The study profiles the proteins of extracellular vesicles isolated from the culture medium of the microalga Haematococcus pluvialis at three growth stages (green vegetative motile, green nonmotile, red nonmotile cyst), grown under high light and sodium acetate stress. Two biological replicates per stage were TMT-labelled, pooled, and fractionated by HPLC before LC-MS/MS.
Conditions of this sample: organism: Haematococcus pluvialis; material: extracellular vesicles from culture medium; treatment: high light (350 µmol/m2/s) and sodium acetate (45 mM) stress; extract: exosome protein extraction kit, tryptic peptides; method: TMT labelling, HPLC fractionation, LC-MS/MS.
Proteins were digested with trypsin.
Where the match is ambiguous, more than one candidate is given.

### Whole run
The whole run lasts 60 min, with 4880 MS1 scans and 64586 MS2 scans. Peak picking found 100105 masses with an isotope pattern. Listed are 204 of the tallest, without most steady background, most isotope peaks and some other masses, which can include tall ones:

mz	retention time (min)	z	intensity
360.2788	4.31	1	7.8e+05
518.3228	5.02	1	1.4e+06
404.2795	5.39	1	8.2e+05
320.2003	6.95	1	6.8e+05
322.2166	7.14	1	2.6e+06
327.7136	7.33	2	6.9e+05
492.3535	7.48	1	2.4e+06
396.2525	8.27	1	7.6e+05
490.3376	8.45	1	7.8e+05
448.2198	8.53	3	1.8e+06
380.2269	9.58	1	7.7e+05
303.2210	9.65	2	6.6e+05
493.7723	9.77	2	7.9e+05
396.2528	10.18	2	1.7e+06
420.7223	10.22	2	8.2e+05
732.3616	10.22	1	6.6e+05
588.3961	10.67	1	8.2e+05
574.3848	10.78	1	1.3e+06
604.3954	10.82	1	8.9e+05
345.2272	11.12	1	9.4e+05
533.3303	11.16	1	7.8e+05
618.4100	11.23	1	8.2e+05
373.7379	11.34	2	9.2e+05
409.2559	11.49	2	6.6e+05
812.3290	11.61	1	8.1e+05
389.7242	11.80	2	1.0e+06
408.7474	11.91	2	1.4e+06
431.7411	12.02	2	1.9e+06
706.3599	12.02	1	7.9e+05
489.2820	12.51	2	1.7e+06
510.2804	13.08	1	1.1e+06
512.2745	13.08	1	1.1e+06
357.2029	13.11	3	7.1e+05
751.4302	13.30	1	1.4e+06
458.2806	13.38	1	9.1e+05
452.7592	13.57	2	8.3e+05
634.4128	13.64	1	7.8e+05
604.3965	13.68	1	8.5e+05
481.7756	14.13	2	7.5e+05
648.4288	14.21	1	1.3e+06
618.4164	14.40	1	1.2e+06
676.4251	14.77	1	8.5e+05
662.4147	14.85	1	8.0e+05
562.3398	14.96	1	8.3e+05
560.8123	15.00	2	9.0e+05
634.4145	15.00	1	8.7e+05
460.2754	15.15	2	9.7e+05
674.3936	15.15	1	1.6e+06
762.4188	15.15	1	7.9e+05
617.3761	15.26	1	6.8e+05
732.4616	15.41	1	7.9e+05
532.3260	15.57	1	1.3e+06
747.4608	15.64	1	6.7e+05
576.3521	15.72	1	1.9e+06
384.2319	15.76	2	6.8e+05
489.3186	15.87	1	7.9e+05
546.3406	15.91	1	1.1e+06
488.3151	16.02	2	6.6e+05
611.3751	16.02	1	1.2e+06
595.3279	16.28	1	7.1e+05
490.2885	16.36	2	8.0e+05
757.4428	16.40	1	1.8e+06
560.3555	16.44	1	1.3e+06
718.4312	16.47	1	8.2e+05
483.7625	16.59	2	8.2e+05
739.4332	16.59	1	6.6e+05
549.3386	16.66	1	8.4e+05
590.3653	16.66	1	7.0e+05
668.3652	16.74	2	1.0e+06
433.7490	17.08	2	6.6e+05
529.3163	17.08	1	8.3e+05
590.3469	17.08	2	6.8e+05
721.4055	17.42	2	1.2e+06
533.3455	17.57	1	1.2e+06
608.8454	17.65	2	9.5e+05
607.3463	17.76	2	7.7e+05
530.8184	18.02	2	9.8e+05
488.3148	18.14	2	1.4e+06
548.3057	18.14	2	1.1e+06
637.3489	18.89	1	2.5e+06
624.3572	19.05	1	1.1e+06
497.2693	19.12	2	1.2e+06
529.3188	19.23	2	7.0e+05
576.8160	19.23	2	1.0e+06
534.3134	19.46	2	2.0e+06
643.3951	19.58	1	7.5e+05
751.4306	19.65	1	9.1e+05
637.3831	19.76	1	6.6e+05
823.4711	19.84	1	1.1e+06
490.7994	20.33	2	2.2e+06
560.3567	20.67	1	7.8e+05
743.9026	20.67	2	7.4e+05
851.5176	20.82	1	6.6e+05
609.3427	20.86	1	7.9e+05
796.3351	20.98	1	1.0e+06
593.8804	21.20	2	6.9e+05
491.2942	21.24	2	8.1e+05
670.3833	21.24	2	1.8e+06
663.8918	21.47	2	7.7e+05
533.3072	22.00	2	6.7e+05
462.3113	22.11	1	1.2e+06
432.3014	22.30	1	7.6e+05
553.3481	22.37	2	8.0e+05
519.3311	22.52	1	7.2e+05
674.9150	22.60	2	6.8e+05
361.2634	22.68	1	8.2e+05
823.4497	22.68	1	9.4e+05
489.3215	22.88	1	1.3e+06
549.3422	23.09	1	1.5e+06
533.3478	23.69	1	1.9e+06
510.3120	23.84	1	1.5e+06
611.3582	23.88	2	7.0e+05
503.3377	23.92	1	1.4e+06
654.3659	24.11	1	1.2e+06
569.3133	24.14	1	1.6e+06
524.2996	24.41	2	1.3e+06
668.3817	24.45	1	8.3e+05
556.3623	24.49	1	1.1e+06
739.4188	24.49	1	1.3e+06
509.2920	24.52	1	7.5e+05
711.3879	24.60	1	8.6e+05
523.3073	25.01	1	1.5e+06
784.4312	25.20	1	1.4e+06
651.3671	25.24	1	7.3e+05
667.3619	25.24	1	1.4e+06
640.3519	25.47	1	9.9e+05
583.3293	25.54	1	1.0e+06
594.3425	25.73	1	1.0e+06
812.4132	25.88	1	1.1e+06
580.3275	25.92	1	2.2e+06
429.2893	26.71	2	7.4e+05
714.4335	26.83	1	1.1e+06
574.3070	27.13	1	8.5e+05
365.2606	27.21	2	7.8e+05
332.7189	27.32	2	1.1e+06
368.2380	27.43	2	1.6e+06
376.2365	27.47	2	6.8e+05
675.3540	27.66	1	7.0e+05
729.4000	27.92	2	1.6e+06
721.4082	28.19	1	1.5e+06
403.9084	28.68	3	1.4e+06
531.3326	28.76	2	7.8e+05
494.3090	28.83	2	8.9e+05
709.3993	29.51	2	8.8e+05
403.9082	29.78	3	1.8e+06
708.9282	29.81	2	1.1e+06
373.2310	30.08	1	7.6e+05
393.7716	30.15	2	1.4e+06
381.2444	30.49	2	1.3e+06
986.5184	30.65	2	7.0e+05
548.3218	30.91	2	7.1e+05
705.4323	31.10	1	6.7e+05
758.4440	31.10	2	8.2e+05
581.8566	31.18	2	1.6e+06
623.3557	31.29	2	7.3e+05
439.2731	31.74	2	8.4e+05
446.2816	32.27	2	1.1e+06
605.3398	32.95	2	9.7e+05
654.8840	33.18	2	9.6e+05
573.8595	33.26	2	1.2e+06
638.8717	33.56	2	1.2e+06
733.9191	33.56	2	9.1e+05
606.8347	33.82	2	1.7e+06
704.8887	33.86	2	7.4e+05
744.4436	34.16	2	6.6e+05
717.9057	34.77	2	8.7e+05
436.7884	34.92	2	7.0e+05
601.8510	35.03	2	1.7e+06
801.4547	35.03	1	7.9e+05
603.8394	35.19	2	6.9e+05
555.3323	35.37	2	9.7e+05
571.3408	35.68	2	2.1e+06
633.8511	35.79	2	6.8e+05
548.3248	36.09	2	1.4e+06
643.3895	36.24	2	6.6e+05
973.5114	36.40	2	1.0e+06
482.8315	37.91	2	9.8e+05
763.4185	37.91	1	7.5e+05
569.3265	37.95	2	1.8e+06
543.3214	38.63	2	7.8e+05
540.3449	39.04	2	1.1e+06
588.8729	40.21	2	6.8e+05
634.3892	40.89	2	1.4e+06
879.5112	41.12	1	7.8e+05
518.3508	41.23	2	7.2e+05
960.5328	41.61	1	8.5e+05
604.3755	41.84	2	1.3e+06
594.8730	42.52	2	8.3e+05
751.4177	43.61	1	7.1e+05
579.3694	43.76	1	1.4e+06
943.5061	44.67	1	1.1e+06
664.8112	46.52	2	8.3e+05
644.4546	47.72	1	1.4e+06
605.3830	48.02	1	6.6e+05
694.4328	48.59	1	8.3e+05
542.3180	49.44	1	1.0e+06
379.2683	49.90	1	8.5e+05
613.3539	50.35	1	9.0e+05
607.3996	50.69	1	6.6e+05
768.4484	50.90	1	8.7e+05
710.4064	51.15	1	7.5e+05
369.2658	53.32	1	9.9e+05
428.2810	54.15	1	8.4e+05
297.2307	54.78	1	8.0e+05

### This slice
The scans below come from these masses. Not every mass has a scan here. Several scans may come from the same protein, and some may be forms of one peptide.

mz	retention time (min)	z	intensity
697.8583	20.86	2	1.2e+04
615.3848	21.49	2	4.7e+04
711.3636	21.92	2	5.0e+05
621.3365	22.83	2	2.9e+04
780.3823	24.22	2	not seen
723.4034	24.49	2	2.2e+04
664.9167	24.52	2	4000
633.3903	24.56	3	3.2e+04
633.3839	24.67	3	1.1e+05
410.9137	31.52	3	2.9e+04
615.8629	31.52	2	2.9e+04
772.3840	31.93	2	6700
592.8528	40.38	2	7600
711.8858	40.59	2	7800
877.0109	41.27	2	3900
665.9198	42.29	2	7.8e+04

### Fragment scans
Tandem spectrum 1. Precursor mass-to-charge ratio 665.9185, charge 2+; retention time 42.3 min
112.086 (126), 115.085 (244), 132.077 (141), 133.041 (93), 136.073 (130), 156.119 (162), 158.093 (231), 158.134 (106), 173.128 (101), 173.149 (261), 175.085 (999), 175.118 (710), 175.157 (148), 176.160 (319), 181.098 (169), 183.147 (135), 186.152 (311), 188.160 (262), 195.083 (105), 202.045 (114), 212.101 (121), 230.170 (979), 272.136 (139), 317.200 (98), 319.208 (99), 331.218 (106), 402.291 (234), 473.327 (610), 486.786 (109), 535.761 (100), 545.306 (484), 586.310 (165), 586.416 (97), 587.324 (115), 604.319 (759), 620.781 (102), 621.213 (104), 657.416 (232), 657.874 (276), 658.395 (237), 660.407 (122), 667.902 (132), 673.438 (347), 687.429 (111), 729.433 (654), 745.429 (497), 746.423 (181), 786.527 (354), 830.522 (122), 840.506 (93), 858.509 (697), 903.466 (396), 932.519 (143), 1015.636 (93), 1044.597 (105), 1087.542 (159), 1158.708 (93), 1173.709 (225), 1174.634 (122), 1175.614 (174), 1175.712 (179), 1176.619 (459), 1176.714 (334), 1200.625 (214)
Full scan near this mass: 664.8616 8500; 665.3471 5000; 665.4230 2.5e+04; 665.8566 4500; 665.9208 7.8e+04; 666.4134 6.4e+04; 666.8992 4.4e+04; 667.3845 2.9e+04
Fragment annotation:
m/z 473.327: y2 +PK(tmt)
m/z 586.416: y3 +L
m/z 673.438: y4 +S
m/z 786.527: y5 +L
m/z 317.200: b1 +(tmt)-S
m/z 545.306: b3 +ID
m/z 658.395: b4 +L
m/z 745.429: b5 +S
m/z 858.509: b6 +L
m/z 840.506: b6-18
m/z 402.291: a2
m/z 657.416: parent-17^2
m/z 230.170: tag ion
Possible peptides:
1. (tmt)-SIDLSLPK(tmt), near certain

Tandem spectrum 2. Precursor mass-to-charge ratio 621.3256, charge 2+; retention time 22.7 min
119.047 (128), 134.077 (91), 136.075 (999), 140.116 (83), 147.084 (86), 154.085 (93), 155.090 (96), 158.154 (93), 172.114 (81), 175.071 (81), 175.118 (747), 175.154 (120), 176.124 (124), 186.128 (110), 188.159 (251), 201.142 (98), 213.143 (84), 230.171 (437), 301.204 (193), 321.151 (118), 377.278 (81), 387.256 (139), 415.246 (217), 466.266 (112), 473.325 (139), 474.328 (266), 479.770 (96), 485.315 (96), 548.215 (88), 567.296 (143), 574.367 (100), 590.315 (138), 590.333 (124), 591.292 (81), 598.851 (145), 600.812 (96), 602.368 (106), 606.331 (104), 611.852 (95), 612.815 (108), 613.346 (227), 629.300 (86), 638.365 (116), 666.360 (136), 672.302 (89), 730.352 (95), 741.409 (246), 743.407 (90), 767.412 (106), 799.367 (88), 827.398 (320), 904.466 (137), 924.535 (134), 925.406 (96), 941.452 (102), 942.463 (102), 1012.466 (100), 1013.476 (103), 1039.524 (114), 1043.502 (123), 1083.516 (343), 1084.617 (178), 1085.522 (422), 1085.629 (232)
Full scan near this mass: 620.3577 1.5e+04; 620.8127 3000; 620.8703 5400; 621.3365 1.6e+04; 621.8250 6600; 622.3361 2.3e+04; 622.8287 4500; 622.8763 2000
Fragment annotation:
m/z 175.118: y1 +R
m/z 629.300: y4 +QYY
m/z 730.352: y5 +T
m/z 827.398: y6 +P
m/z 941.452: y7 +N
m/z 301.204: b1 +(tmt)-A
m/z 415.246: b2 +N
m/z 613.346: b4 +PT
m/z 741.409: b5 +Q
m/z 904.466: b6 +Y
m/z 321.151: y2-17
m/z 387.256: a2
m/z 612.815: parent-17^2
m/z 136.075: Y immonium
m/z 230.171: tag ion
m/z 176.124: y1 iso1
m/z 942.463: y7 iso1
Possible peptides:
1. (tmt)-ANPTQYYR, near certain

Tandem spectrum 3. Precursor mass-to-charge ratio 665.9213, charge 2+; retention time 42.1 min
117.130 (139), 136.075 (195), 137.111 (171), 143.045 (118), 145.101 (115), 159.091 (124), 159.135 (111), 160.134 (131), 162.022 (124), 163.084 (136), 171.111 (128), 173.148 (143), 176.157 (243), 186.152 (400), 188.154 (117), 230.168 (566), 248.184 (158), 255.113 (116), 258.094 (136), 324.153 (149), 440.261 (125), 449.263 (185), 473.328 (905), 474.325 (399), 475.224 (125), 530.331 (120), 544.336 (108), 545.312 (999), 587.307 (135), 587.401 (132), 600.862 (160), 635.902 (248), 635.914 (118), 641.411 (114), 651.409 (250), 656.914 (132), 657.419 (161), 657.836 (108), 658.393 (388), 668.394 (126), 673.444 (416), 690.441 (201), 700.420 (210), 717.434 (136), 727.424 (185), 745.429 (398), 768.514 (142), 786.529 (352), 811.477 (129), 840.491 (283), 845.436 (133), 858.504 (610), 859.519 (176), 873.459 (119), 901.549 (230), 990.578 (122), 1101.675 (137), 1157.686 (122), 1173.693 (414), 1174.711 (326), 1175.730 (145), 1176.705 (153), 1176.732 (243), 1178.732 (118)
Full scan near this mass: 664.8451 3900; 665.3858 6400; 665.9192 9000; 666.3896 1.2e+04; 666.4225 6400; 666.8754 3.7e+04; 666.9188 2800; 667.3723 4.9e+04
Same precursor as scan 1 and at about the same time. Recurring here: scan 1's b3, b4, b5, b6, y2, y4 and y5.
Fragment annotation:
m/z 473.328: y2 +PK(tmt)
m/z 673.444: y4 +SL
m/z 786.529: y5 +L
m/z 901.549: y6 +D
m/z 545.312: b3 +(tmt)-SID
m/z 658.393: b4 +L
m/z 745.429: b5 +S
m/z 858.504: b6 +L
m/z 768.514: y5-18
m/z 727.424: b5-18
m/z 840.491: b6-18
m/z 717.434: a5
m/z 656.914: parent-18^2
m/z 230.168: tag ion
m/z 657.419: parent-18^2 iso1
Possible peptides:
1. (tmt)-SIDLSLPK(tmt), near certain

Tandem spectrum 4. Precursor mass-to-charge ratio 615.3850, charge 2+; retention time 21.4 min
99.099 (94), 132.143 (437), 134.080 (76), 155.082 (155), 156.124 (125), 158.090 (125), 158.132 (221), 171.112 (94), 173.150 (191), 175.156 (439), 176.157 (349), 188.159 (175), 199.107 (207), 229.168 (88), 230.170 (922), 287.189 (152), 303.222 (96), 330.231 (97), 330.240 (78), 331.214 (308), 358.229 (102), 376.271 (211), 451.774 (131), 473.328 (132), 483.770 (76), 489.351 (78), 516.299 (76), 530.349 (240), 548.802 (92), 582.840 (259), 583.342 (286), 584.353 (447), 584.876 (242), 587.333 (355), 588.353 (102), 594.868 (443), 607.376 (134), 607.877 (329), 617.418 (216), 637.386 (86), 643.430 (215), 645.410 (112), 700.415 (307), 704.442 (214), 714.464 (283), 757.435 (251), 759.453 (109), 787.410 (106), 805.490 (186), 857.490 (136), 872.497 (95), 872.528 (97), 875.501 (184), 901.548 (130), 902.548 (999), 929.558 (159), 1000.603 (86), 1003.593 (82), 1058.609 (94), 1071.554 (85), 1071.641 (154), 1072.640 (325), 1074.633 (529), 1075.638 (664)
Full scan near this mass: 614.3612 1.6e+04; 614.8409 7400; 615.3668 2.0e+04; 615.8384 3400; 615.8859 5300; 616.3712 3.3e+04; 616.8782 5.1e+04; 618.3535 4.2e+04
Fragment annotation:
m/z 376.271: y1 +K(tmt)
m/z 473.328: y2 +P
m/z 530.349: y3 +G
m/z 643.430: y4 +L
m/z 714.464: y5 +A
m/z 929.558: y7 +SQ
m/z 516.299: b3 +(tmt)-ASQ
m/z 587.333: b4 +A
m/z 700.415: b5 +L
m/z 757.435: b6 +G
m/z 230.170: tag ion
Possible peptides:
1. (tmt)-ASQALGPK(tmt), very likely

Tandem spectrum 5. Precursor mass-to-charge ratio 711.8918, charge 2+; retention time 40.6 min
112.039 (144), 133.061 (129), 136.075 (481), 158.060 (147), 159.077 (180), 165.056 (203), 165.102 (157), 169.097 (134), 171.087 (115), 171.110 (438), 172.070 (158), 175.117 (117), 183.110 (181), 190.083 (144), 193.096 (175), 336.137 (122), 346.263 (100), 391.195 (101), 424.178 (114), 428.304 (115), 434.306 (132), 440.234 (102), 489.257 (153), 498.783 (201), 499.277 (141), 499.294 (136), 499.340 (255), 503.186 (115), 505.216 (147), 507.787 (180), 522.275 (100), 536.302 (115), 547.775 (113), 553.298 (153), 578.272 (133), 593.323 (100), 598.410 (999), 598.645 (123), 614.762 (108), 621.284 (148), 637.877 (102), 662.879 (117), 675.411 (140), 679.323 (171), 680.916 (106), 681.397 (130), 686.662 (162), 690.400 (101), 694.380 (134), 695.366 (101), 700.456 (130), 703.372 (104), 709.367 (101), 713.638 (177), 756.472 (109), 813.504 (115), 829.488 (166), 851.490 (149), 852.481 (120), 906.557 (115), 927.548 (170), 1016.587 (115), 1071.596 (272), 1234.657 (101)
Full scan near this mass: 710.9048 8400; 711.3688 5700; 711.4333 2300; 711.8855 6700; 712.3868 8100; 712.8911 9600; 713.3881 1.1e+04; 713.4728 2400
Fragment annotation:
m/z 499.340: b3 +(tmt)-VAV
m/z 598.410: b4 +V
m/z 756.472: b6 +TG
m/z 813.504: b7 +G
m/z 927.548: b8 +N
m/z 1071.596: b10 +SG
m/z 391.195: y4-18
m/z 703.372: parent-17^2
m/z 136.075: Y immonium
Possible peptides:
1. (tmt)-VAVVTGGNSGLGY, near certain

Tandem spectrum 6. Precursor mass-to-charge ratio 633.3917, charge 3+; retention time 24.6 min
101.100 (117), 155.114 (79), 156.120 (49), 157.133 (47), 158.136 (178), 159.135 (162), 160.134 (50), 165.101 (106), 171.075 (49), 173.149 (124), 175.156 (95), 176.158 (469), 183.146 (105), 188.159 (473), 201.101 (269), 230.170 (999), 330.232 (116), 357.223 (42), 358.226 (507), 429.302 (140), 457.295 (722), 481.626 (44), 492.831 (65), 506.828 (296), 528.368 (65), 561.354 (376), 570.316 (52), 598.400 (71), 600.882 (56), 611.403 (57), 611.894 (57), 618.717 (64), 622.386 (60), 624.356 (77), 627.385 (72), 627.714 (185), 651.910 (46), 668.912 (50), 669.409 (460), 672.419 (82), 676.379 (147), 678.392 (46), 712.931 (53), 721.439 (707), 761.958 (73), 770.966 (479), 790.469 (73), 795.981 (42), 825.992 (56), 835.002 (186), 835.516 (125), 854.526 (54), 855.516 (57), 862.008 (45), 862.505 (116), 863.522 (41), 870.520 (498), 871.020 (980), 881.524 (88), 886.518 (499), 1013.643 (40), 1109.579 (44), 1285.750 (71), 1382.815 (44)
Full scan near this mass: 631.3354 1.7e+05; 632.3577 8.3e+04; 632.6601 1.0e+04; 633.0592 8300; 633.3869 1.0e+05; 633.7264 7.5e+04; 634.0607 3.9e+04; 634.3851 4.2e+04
Fragment annotation:
m/z 561.354: y3 +GQK(tmt)
m/z 676.379: y4 +D
m/z 886.518: y6 +PI
m/z 622.386: y7^2 +K(tmt)
m/z 721.439: y9^2 +PT
m/z 770.966: y10^2 +V
m/z 358.226: b1 +(tmt)-Q
m/z 457.295: b2 +V
m/z 506.828: b5^2 +PTK(tmt)
m/z 611.894: b7^2 +PI
m/z 669.409: b8^2 +D
m/z 761.958: b10^2 +GQ
m/z 712.931: y9-17^2
m/z 330.232: a1
m/z 429.302: a2
m/z 627.385: parent-18^3
m/z 627.714: parent-17^3
m/z 881.524: internal-PTK(tmt)PID
m/z 230.170: tag ion
Possible peptides:
1. (tmt)-QVPTK(tmt)PIDGQK(tmt), near certain

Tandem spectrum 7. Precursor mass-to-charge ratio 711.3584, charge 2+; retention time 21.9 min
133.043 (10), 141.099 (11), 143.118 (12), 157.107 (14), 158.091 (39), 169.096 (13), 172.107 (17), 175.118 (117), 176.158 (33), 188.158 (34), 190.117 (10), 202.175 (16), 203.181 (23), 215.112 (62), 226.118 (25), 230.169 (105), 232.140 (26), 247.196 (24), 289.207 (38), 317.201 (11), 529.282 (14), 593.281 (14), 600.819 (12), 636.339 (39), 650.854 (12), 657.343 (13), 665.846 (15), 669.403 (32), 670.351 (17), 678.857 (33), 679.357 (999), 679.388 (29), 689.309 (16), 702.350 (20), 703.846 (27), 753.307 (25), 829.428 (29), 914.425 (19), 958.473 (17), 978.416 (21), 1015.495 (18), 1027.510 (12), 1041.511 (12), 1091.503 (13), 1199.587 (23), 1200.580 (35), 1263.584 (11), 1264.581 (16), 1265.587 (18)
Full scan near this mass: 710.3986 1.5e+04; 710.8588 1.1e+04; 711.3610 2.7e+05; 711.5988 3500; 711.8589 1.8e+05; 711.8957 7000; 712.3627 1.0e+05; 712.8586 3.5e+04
Fragment annotation:
m/z 175.118: y1 +R
m/z 232.140: y2 +G
m/z 669.403: y7
m/z 829.428: y8 +C(cam)
m/z 958.473: y9 +E
m/z 317.201: b1 +(tmt)-S
m/z 593.281: b3 +M(ox)E
m/z 753.307: b4 +C(cam)
m/z 978.416: b7 +PAG
m/z 1091.503: b8 +I
m/z 157.107: y1-18
m/z 158.091: y1-17
m/z 215.112: y2-17
m/z 1041.511: y10-64
m/z 529.282: b3-64
m/z 689.309: b4-64
m/z 914.425: b7-64
m/z 289.207: a1
m/z 679.357: parent-64^2
m/z 702.350: parent-18^2
m/z 226.118: internal-PAG
m/z 133.043: C(cam) immonium
m/z 230.169: tag ion
Possible peptides:
1. (tmt)-SM(ox)EC(cam)PAGIVGR, near certain

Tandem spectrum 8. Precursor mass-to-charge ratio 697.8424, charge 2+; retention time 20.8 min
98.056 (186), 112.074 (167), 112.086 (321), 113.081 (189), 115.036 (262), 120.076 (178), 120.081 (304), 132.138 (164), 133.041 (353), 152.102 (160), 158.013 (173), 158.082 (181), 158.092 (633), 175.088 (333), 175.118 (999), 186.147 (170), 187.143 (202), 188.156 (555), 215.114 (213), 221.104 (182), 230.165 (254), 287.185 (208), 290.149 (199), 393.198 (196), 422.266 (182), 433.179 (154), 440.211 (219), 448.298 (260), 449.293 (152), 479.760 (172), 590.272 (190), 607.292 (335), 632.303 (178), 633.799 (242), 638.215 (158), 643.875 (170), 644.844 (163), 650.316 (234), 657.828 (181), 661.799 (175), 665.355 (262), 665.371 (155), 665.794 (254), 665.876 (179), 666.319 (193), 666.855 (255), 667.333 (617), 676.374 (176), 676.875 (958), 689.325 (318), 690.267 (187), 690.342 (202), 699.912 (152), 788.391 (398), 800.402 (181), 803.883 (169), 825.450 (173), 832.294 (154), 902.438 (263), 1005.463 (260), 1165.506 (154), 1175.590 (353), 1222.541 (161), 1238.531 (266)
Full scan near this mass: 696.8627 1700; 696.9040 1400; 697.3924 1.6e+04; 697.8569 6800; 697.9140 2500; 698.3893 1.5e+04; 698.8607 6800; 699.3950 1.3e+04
Fragment annotation:
m/z 175.118: y1 +R
m/z 607.292: y7
m/z 632.303: b4
m/z 689.325: b5 +G
m/z 788.391: b6 +V
m/z 902.438: b8 +GG
m/z 158.092: y1-17
m/z 215.114: y2-17
m/z 590.272: y7-17
m/z 112.086: R-17 immonium
m/z 120.081: F immonium
m/z 133.041: C(cam) immonium
Possible peptides:
1. (tmt)-C(cam)QGGGVGGFGGGR, likely

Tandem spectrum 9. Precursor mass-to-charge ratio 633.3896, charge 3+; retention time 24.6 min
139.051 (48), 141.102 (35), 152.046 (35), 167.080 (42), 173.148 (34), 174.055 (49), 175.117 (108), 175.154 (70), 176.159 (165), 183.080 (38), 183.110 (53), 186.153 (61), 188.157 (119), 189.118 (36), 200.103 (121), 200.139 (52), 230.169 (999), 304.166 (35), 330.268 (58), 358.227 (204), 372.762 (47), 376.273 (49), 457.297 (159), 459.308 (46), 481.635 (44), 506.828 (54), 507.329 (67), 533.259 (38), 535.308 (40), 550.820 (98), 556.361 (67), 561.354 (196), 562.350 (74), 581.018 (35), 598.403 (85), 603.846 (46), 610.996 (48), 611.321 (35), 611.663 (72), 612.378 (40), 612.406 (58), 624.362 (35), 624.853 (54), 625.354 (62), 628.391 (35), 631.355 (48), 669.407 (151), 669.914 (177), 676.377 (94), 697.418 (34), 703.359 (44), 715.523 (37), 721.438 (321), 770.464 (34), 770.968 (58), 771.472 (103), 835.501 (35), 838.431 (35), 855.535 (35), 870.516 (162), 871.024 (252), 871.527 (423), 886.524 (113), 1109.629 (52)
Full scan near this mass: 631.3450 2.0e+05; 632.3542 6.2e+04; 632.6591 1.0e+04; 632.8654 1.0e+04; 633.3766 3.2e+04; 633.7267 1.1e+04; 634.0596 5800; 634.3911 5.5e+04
The same precursor as scan 6 and at about the same time. Recurring here: scan 6's b2, b5^2, b8^2, y3, y4, y6, y9^2 and y10^2.
Fragment annotation:
m/z 376.273: y1 +K(tmt)
m/z 561.354: y3 +GQ
m/z 676.377: y4 +D
m/z 886.524: y6 +PI
m/z 721.438: y9^2 +PTK(tmt)
m/z 770.968: y10^2 +V
m/z 358.227: b1 +(tmt)-Q
m/z 457.297: b2 +V
m/z 506.828: b5^2 +PTK(tmt)
m/z 669.407: b8^2 +PID
m/z 556.361: internal-PTK(tmt)
m/z 230.169: tag ion
m/z 507.329: b5^2 iso1
m/z 669.914: b8^2 iso1
m/z 771.472: y10^2 iso1
Possible peptides:
1. (tmt)-QVPTK(tmt)PIDGQK(tmt), near certain

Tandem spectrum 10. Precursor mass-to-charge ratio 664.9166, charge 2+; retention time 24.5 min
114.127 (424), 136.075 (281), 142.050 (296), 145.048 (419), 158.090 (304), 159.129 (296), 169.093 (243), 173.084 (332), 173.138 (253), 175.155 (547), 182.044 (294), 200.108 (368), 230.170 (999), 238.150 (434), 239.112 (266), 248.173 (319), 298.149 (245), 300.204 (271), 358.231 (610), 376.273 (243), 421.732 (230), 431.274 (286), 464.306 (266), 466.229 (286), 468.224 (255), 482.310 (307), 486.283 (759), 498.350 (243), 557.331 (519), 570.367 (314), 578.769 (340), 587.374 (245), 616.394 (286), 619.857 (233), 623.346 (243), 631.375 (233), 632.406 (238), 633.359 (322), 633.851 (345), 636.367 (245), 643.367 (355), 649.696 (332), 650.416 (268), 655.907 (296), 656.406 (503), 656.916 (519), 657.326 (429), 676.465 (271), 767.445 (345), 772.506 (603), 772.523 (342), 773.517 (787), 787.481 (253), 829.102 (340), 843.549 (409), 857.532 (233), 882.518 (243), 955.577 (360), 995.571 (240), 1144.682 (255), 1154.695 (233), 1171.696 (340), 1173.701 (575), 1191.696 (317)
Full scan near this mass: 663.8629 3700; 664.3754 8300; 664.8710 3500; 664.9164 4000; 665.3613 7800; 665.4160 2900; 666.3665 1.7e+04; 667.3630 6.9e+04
Fragment annotation:
m/z 376.273: y1 +K(tmt)
m/z 772.506: y5
m/z 843.549: y6 +A
m/z 358.231: b1 +(tmt)-Q
m/z 486.283: b2 +Q
m/z 557.331: b3 +A
m/z 636.367: b4-18
m/z 655.907: parent-18^2
m/z 656.406: parent-17^2
m/z 230.170: tag ion
Possible peptides:
1. (tmt)-QQAPLVSK(tmt), very likely

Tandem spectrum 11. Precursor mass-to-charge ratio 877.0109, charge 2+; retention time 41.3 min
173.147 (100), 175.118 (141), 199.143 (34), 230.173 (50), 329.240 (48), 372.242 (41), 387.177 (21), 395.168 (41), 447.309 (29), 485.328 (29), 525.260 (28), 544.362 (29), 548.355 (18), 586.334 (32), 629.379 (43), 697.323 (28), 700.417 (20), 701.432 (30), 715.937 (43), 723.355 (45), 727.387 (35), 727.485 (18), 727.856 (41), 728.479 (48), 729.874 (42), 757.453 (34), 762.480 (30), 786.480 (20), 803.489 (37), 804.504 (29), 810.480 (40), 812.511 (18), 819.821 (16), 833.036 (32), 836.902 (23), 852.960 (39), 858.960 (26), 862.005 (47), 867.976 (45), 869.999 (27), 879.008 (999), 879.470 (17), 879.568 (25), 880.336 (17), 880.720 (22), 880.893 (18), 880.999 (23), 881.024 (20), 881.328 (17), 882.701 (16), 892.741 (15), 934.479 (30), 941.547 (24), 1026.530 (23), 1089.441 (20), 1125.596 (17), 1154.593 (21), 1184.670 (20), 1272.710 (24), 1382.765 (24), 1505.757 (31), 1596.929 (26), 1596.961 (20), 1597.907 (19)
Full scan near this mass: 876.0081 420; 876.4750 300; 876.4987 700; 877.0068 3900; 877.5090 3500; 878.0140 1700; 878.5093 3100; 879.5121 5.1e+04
Fragment annotation:
m/z 175.118: y1 +R
m/z 727.485: y7
m/z 372.242: b2 +(tmt)-AA
m/z 485.328: b3 +I
m/z 629.379: b5 +GS
m/z 700.417: b6 +A
m/z 757.453: b7 +G
m/z 1026.530: b10 +PGD
m/z 1125.596: b11 +V
Possible peptides:
1. (tmt)-AAIGSAGPGDVVLIAGR, very likely

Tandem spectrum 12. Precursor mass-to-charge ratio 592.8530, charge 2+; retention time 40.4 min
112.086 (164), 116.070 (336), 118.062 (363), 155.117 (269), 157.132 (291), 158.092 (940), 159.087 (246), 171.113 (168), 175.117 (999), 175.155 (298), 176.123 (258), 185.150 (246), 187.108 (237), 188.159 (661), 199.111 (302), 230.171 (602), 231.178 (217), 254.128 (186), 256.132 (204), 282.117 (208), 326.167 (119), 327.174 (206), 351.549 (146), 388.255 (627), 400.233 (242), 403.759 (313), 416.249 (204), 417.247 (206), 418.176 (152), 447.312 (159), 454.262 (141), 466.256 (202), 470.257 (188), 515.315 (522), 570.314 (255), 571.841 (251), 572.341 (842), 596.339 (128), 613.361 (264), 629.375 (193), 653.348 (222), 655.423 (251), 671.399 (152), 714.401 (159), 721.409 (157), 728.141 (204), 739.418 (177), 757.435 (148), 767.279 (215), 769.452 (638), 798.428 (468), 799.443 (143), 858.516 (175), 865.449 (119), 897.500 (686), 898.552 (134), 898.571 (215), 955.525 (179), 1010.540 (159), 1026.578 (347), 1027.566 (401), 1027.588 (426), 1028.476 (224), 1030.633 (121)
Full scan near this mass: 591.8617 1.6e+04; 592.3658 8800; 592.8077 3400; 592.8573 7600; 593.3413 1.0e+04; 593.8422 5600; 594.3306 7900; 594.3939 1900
Fragment annotation:
m/z 175.117: y1 +R
m/z 613.361: y5
m/z 769.452: y7 +VG
m/z 416.249: b1 +(tmt)-W
m/z 515.315: b2 +V
m/z 572.341: b3 +G
m/z 798.428: b5 +PE
m/z 897.500: b6 +V
m/z 158.092: y1-17
m/z 596.339: y5-17
m/z 653.348: y6-17
m/z 388.255: a1
m/z 326.167: internal-PEV
m/z 112.086: R-17 immonium
m/z 230.171: tag ion
m/z 176.123: y1 iso1
Possible peptides:
1. (tmt)-WVGPEVIR, near certain

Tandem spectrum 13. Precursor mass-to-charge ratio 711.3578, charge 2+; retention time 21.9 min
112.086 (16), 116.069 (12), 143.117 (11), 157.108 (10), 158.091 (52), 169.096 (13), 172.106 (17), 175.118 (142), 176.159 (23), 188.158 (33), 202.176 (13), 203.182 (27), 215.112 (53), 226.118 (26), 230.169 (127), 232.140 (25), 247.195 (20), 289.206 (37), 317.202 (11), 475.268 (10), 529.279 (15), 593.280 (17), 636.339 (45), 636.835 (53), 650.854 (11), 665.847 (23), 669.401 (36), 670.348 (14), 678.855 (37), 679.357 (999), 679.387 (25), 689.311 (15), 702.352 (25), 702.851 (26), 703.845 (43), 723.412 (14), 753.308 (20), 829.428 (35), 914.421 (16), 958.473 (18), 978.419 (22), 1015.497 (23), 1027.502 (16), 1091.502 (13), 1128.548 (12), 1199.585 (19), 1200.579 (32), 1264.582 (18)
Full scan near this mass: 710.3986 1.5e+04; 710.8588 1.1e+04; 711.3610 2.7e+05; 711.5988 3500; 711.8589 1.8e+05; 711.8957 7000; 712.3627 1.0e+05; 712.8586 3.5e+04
The same precursor as scan 7 and at about the same time. Recurring here: that scan's b4, b7, b8, y1, y2, y7, y8 and y9.
Fragment annotation:
m/z 175.118: y1 +R
m/z 232.140: y2 +G
m/z 669.401: y7
m/z 829.428: y8 +C(cam)
m/z 958.473: y9 +E
m/z 317.202: b1 +(tmt)-S
m/z 593.280: b3 +M(ox)E
m/z 753.308: b4 +C(cam)
m/z 978.419: b7 +PAG
m/z 1091.502: b8 +I
m/z 157.108: y1-18
m/z 158.091: y1-17
m/z 215.112: y2-17
m/z 529.279: b3-64
m/z 689.311: b4-64
m/z 914.421: b7-64
m/z 1027.502: b8-64
m/z 289.206: a1
m/z 679.357: parent-64^2
m/z 702.352: parent-18^2
m/z 226.118: internal-PAG
m/z 112.086: R-17 immonium
m/z 230.169: tag ion
m/z 702.851: parent-18^2 iso1
Possible peptides:
1. (tmt)-SM(ox)EC(cam)PAGIVGR, near certain

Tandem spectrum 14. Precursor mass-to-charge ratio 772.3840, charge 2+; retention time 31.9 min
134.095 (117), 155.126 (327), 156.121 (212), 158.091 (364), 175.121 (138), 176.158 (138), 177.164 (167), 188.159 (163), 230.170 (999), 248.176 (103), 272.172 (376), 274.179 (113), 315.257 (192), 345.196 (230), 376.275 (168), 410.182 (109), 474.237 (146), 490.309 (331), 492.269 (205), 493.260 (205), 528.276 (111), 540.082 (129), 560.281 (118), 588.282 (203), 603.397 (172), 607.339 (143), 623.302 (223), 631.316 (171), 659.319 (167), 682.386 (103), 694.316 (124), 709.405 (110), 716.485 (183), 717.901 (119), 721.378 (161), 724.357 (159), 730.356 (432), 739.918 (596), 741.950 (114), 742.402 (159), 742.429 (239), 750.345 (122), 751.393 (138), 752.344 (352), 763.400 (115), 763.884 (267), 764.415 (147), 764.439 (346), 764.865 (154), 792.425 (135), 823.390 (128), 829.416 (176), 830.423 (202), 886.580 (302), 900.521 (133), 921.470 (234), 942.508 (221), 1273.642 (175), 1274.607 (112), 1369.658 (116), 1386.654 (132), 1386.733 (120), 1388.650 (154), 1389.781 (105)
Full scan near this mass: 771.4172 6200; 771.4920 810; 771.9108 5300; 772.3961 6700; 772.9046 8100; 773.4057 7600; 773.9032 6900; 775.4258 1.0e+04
Fragment annotation:
m/z 376.275: y1 +K(tmt)
m/z 607.339: y3 +C(cam)A
m/z 721.378: y4 +N
m/z 792.425: y5 +A
m/z 921.470: y6 +E
m/z 345.196: b1 +(tmt)-D
m/z 492.269: b2 +F
m/z 623.302: b3 +M
m/z 752.344: b4 +E
m/z 823.390: b5 +A
m/z 724.357: a4
m/z 763.884: parent-17^2
m/z 230.170: tag ion
Possible peptides:
1. (tmt)-DFMEANC(cam)AK(tmt), near certain

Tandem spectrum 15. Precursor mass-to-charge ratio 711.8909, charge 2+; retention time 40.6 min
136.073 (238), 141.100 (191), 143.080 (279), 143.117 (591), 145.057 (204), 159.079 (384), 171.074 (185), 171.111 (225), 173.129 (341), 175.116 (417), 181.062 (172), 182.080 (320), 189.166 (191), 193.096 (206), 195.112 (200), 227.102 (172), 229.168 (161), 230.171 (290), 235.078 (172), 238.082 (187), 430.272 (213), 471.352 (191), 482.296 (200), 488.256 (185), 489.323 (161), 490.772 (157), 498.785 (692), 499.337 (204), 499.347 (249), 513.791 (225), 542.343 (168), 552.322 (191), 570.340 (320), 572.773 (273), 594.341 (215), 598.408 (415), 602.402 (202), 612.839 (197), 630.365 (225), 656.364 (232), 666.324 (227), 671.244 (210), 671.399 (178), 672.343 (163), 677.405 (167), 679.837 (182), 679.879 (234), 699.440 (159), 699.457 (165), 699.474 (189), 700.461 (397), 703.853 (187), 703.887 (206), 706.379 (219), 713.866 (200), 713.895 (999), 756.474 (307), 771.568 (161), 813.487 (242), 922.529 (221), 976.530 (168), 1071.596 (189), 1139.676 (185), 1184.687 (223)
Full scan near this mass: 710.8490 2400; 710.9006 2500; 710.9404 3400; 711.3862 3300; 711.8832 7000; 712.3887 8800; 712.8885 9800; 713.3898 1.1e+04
The same precursor as scan 5 and at about the same time. The peaks in common include that scan's b3, b4, b6, b7 and b10.
Fragment annotation:
m/z 182.080: y1 +Y
m/z 499.347: b3 +(tmt)-VAV
m/z 598.408: b4 +V
m/z 699.457: b5 +T
m/z 756.474: b6 +G
m/z 813.487: b7 +G
m/z 1071.596: b10 +NSG
m/z 1184.687: b11 +L
m/z 471.352: a3
m/z 136.073: Y immonium
m/z 230.171: tag ion
Possible peptides:
1. (tmt)-VAVVTGGNSGLGY, near certain

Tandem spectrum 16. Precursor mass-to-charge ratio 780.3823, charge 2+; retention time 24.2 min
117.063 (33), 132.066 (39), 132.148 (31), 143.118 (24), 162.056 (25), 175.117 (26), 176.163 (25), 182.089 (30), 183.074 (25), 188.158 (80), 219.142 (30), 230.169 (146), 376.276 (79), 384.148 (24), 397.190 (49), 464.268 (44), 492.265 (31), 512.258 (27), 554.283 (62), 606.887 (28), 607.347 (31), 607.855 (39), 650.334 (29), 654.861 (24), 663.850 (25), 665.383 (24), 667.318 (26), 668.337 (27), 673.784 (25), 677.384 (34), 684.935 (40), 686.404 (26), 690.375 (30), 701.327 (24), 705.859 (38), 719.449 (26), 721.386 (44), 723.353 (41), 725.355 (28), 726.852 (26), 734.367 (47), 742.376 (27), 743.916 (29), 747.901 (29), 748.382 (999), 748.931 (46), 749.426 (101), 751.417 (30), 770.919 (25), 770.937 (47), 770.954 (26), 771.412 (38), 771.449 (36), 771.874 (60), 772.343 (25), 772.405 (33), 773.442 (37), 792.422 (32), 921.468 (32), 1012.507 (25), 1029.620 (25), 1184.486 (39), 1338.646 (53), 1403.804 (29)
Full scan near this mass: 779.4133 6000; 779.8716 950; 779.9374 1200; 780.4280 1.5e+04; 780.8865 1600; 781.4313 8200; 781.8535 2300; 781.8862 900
Against scan 14, the neutral mass is about 16.00 Da heavier. Recurring here: scan 14's b2, y1, y3, y4, y5 and y6.
Fragment annotation:
m/z 376.276: y1 +K(tmt)
m/z 607.347: y3 +C(cam)A
m/z 721.386: y4 +N
m/z 792.422: y5 +A
m/z 921.468: y6 +E
m/z 492.265: b2 +(tmt)-DF
m/z 1184.486: b8
m/z 464.268: a2
m/z 748.382: parent-64^2
m/z 771.874: parent-17^2
m/z 230.169: tag ion
Possible peptides:
1. (tmt)-DFM(ox)EANC(cam)AK(tmt), very likely

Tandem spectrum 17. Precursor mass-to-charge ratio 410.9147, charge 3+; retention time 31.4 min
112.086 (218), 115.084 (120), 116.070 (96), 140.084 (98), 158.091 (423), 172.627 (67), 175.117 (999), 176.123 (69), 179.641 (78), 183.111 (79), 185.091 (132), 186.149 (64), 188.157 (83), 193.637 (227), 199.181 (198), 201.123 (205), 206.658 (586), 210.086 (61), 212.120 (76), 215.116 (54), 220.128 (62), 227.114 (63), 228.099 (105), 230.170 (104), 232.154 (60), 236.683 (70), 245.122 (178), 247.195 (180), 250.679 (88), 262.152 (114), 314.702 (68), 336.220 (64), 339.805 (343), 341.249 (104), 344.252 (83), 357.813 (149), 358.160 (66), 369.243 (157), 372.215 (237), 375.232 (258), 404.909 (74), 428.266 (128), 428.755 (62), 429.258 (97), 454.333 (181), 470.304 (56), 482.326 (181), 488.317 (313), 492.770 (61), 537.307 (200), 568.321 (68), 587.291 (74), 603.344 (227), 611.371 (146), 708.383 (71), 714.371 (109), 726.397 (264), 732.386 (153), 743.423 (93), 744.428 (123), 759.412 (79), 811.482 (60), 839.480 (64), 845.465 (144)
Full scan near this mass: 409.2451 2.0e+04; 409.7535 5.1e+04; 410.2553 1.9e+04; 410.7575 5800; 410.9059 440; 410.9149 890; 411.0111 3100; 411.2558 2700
Fragment annotation:
m/z 175.117: y1 +R
m/z 262.152: y2 +S
m/z 375.232: y3 +I
m/z 488.317: y4 +L
m/z 603.344: y5 +D
m/z 732.386: y6 +E
m/z 845.465: y7 +I
m/z 193.637: b1^2 +(tmt)-R
m/z 314.702: b3^2 +IE
m/z 743.423: b4 +D
m/z 372.215: b4^2
m/z 428.755: b5^2 +L
m/z 158.091: y1-17
m/z 245.122: y2-17
m/z 470.304: y4-18
m/z 714.371: y6-18
m/z 482.326: b2-17
m/z 611.371: b3-17
m/z 726.397: b4-17
m/z 839.480: b5-17
m/z 404.909: parent-18^3
m/z 183.111: internal-IS-18
m/z 201.123: internal-IS
m/z 358.160: internal-IED
m/z 112.086: R-17 immonium
m/z 230.170: tag ion
m/z 176.123: y1 iso1
Possible peptides:
1. (tmt)-RIEDLISR, near certain

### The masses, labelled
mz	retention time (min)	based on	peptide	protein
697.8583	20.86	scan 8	(tmt)-C(cam)QGGGVGGFGGGR (uncertain)	-
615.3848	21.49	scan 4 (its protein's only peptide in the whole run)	(tmt)-ASQALGPK(tmt)	PAS domain-containing protein (A0A699ZXE1) (rests on one peptide)
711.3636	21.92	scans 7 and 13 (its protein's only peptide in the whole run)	(tmt)-SM(ox)EC(cam)PAGIVGR	WW domain-containing protein (A0A699ZLA3) (rests on one peptide)
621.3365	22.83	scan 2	(tmt)-ANPTQYYR	ShKT domain-containing protein (A0A699Y5N7)
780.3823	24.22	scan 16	(tmt)-DFM(ox)EANC(cam)AK(tmt)	ShKT domain-containing protein (A0A699Y5N7)
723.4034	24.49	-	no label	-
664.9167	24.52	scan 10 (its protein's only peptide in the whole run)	(tmt)-QQAPLVSK(tmt)	WD_REPEATS_REGION domain-containing protein (A0A699ZJS0) (rests on one peptide)
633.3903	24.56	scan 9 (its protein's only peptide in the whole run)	(tmt)-QVPTK(tmt)PIDGQK(tmt)	Alpha-D-phosphohexomutase alpha/beta/alpha domain-containing protein (A0A699YWC7) (rests on one peptide)
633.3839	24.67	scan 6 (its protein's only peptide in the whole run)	(tmt)-QVPTK(tmt)PIDGQK(tmt)	Alpha-D-phosphohexomutase alpha/beta/alpha domain-containing protein (A0A699YWC7) (rests on one peptide)
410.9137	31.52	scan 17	(tmt)-RIEDLISR	CULLIN_2 domain-containing protein (A0A699ZBG6)
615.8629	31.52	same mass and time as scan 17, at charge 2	(tmt)-RIEDLISR	CULLIN_2 domain-containing protein (A0A699ZBG6)
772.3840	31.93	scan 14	(tmt)-DFMEANC(cam)AK(tmt)	ShKT domain-containing protein (A0A699Y5N7)
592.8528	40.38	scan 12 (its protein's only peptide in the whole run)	(tmt)-WVGPEVIR	TOG domain-containing protein (A0A699Z954) (rests on one peptide)
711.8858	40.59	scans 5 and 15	(tmt)-VAVVTGGNSGLGY	WW domain-containing oxidoreductase (A0A699ZCD7)
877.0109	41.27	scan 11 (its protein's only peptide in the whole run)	(tmt)-AAIGSAGPGDVVLIAGR	Uncharacterized protein (A0A699YU98) (rests on one peptide)
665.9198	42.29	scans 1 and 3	(tmt)-SIDLSLPK(tmt)	CULLIN_2 domain-containing protein (A0A699ZBG6)

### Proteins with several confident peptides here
- Scans 1, 3 and 17: 2 peptides of CULLIN_2 domain-containing protein (HaLaN_13019, A0A699ZBG6, Haematococcus lacustris). These scans cover residues 126-133 and 321-328 of its 345 residues.
- Scans 2, 14 and 16: 2 peptides of ShKT domain-containing protein (HaLaN_00020, A0A699Y5N7, Haematococcus lacustris). These scans cover residues 203-210 and 287-295 of its 335 residues.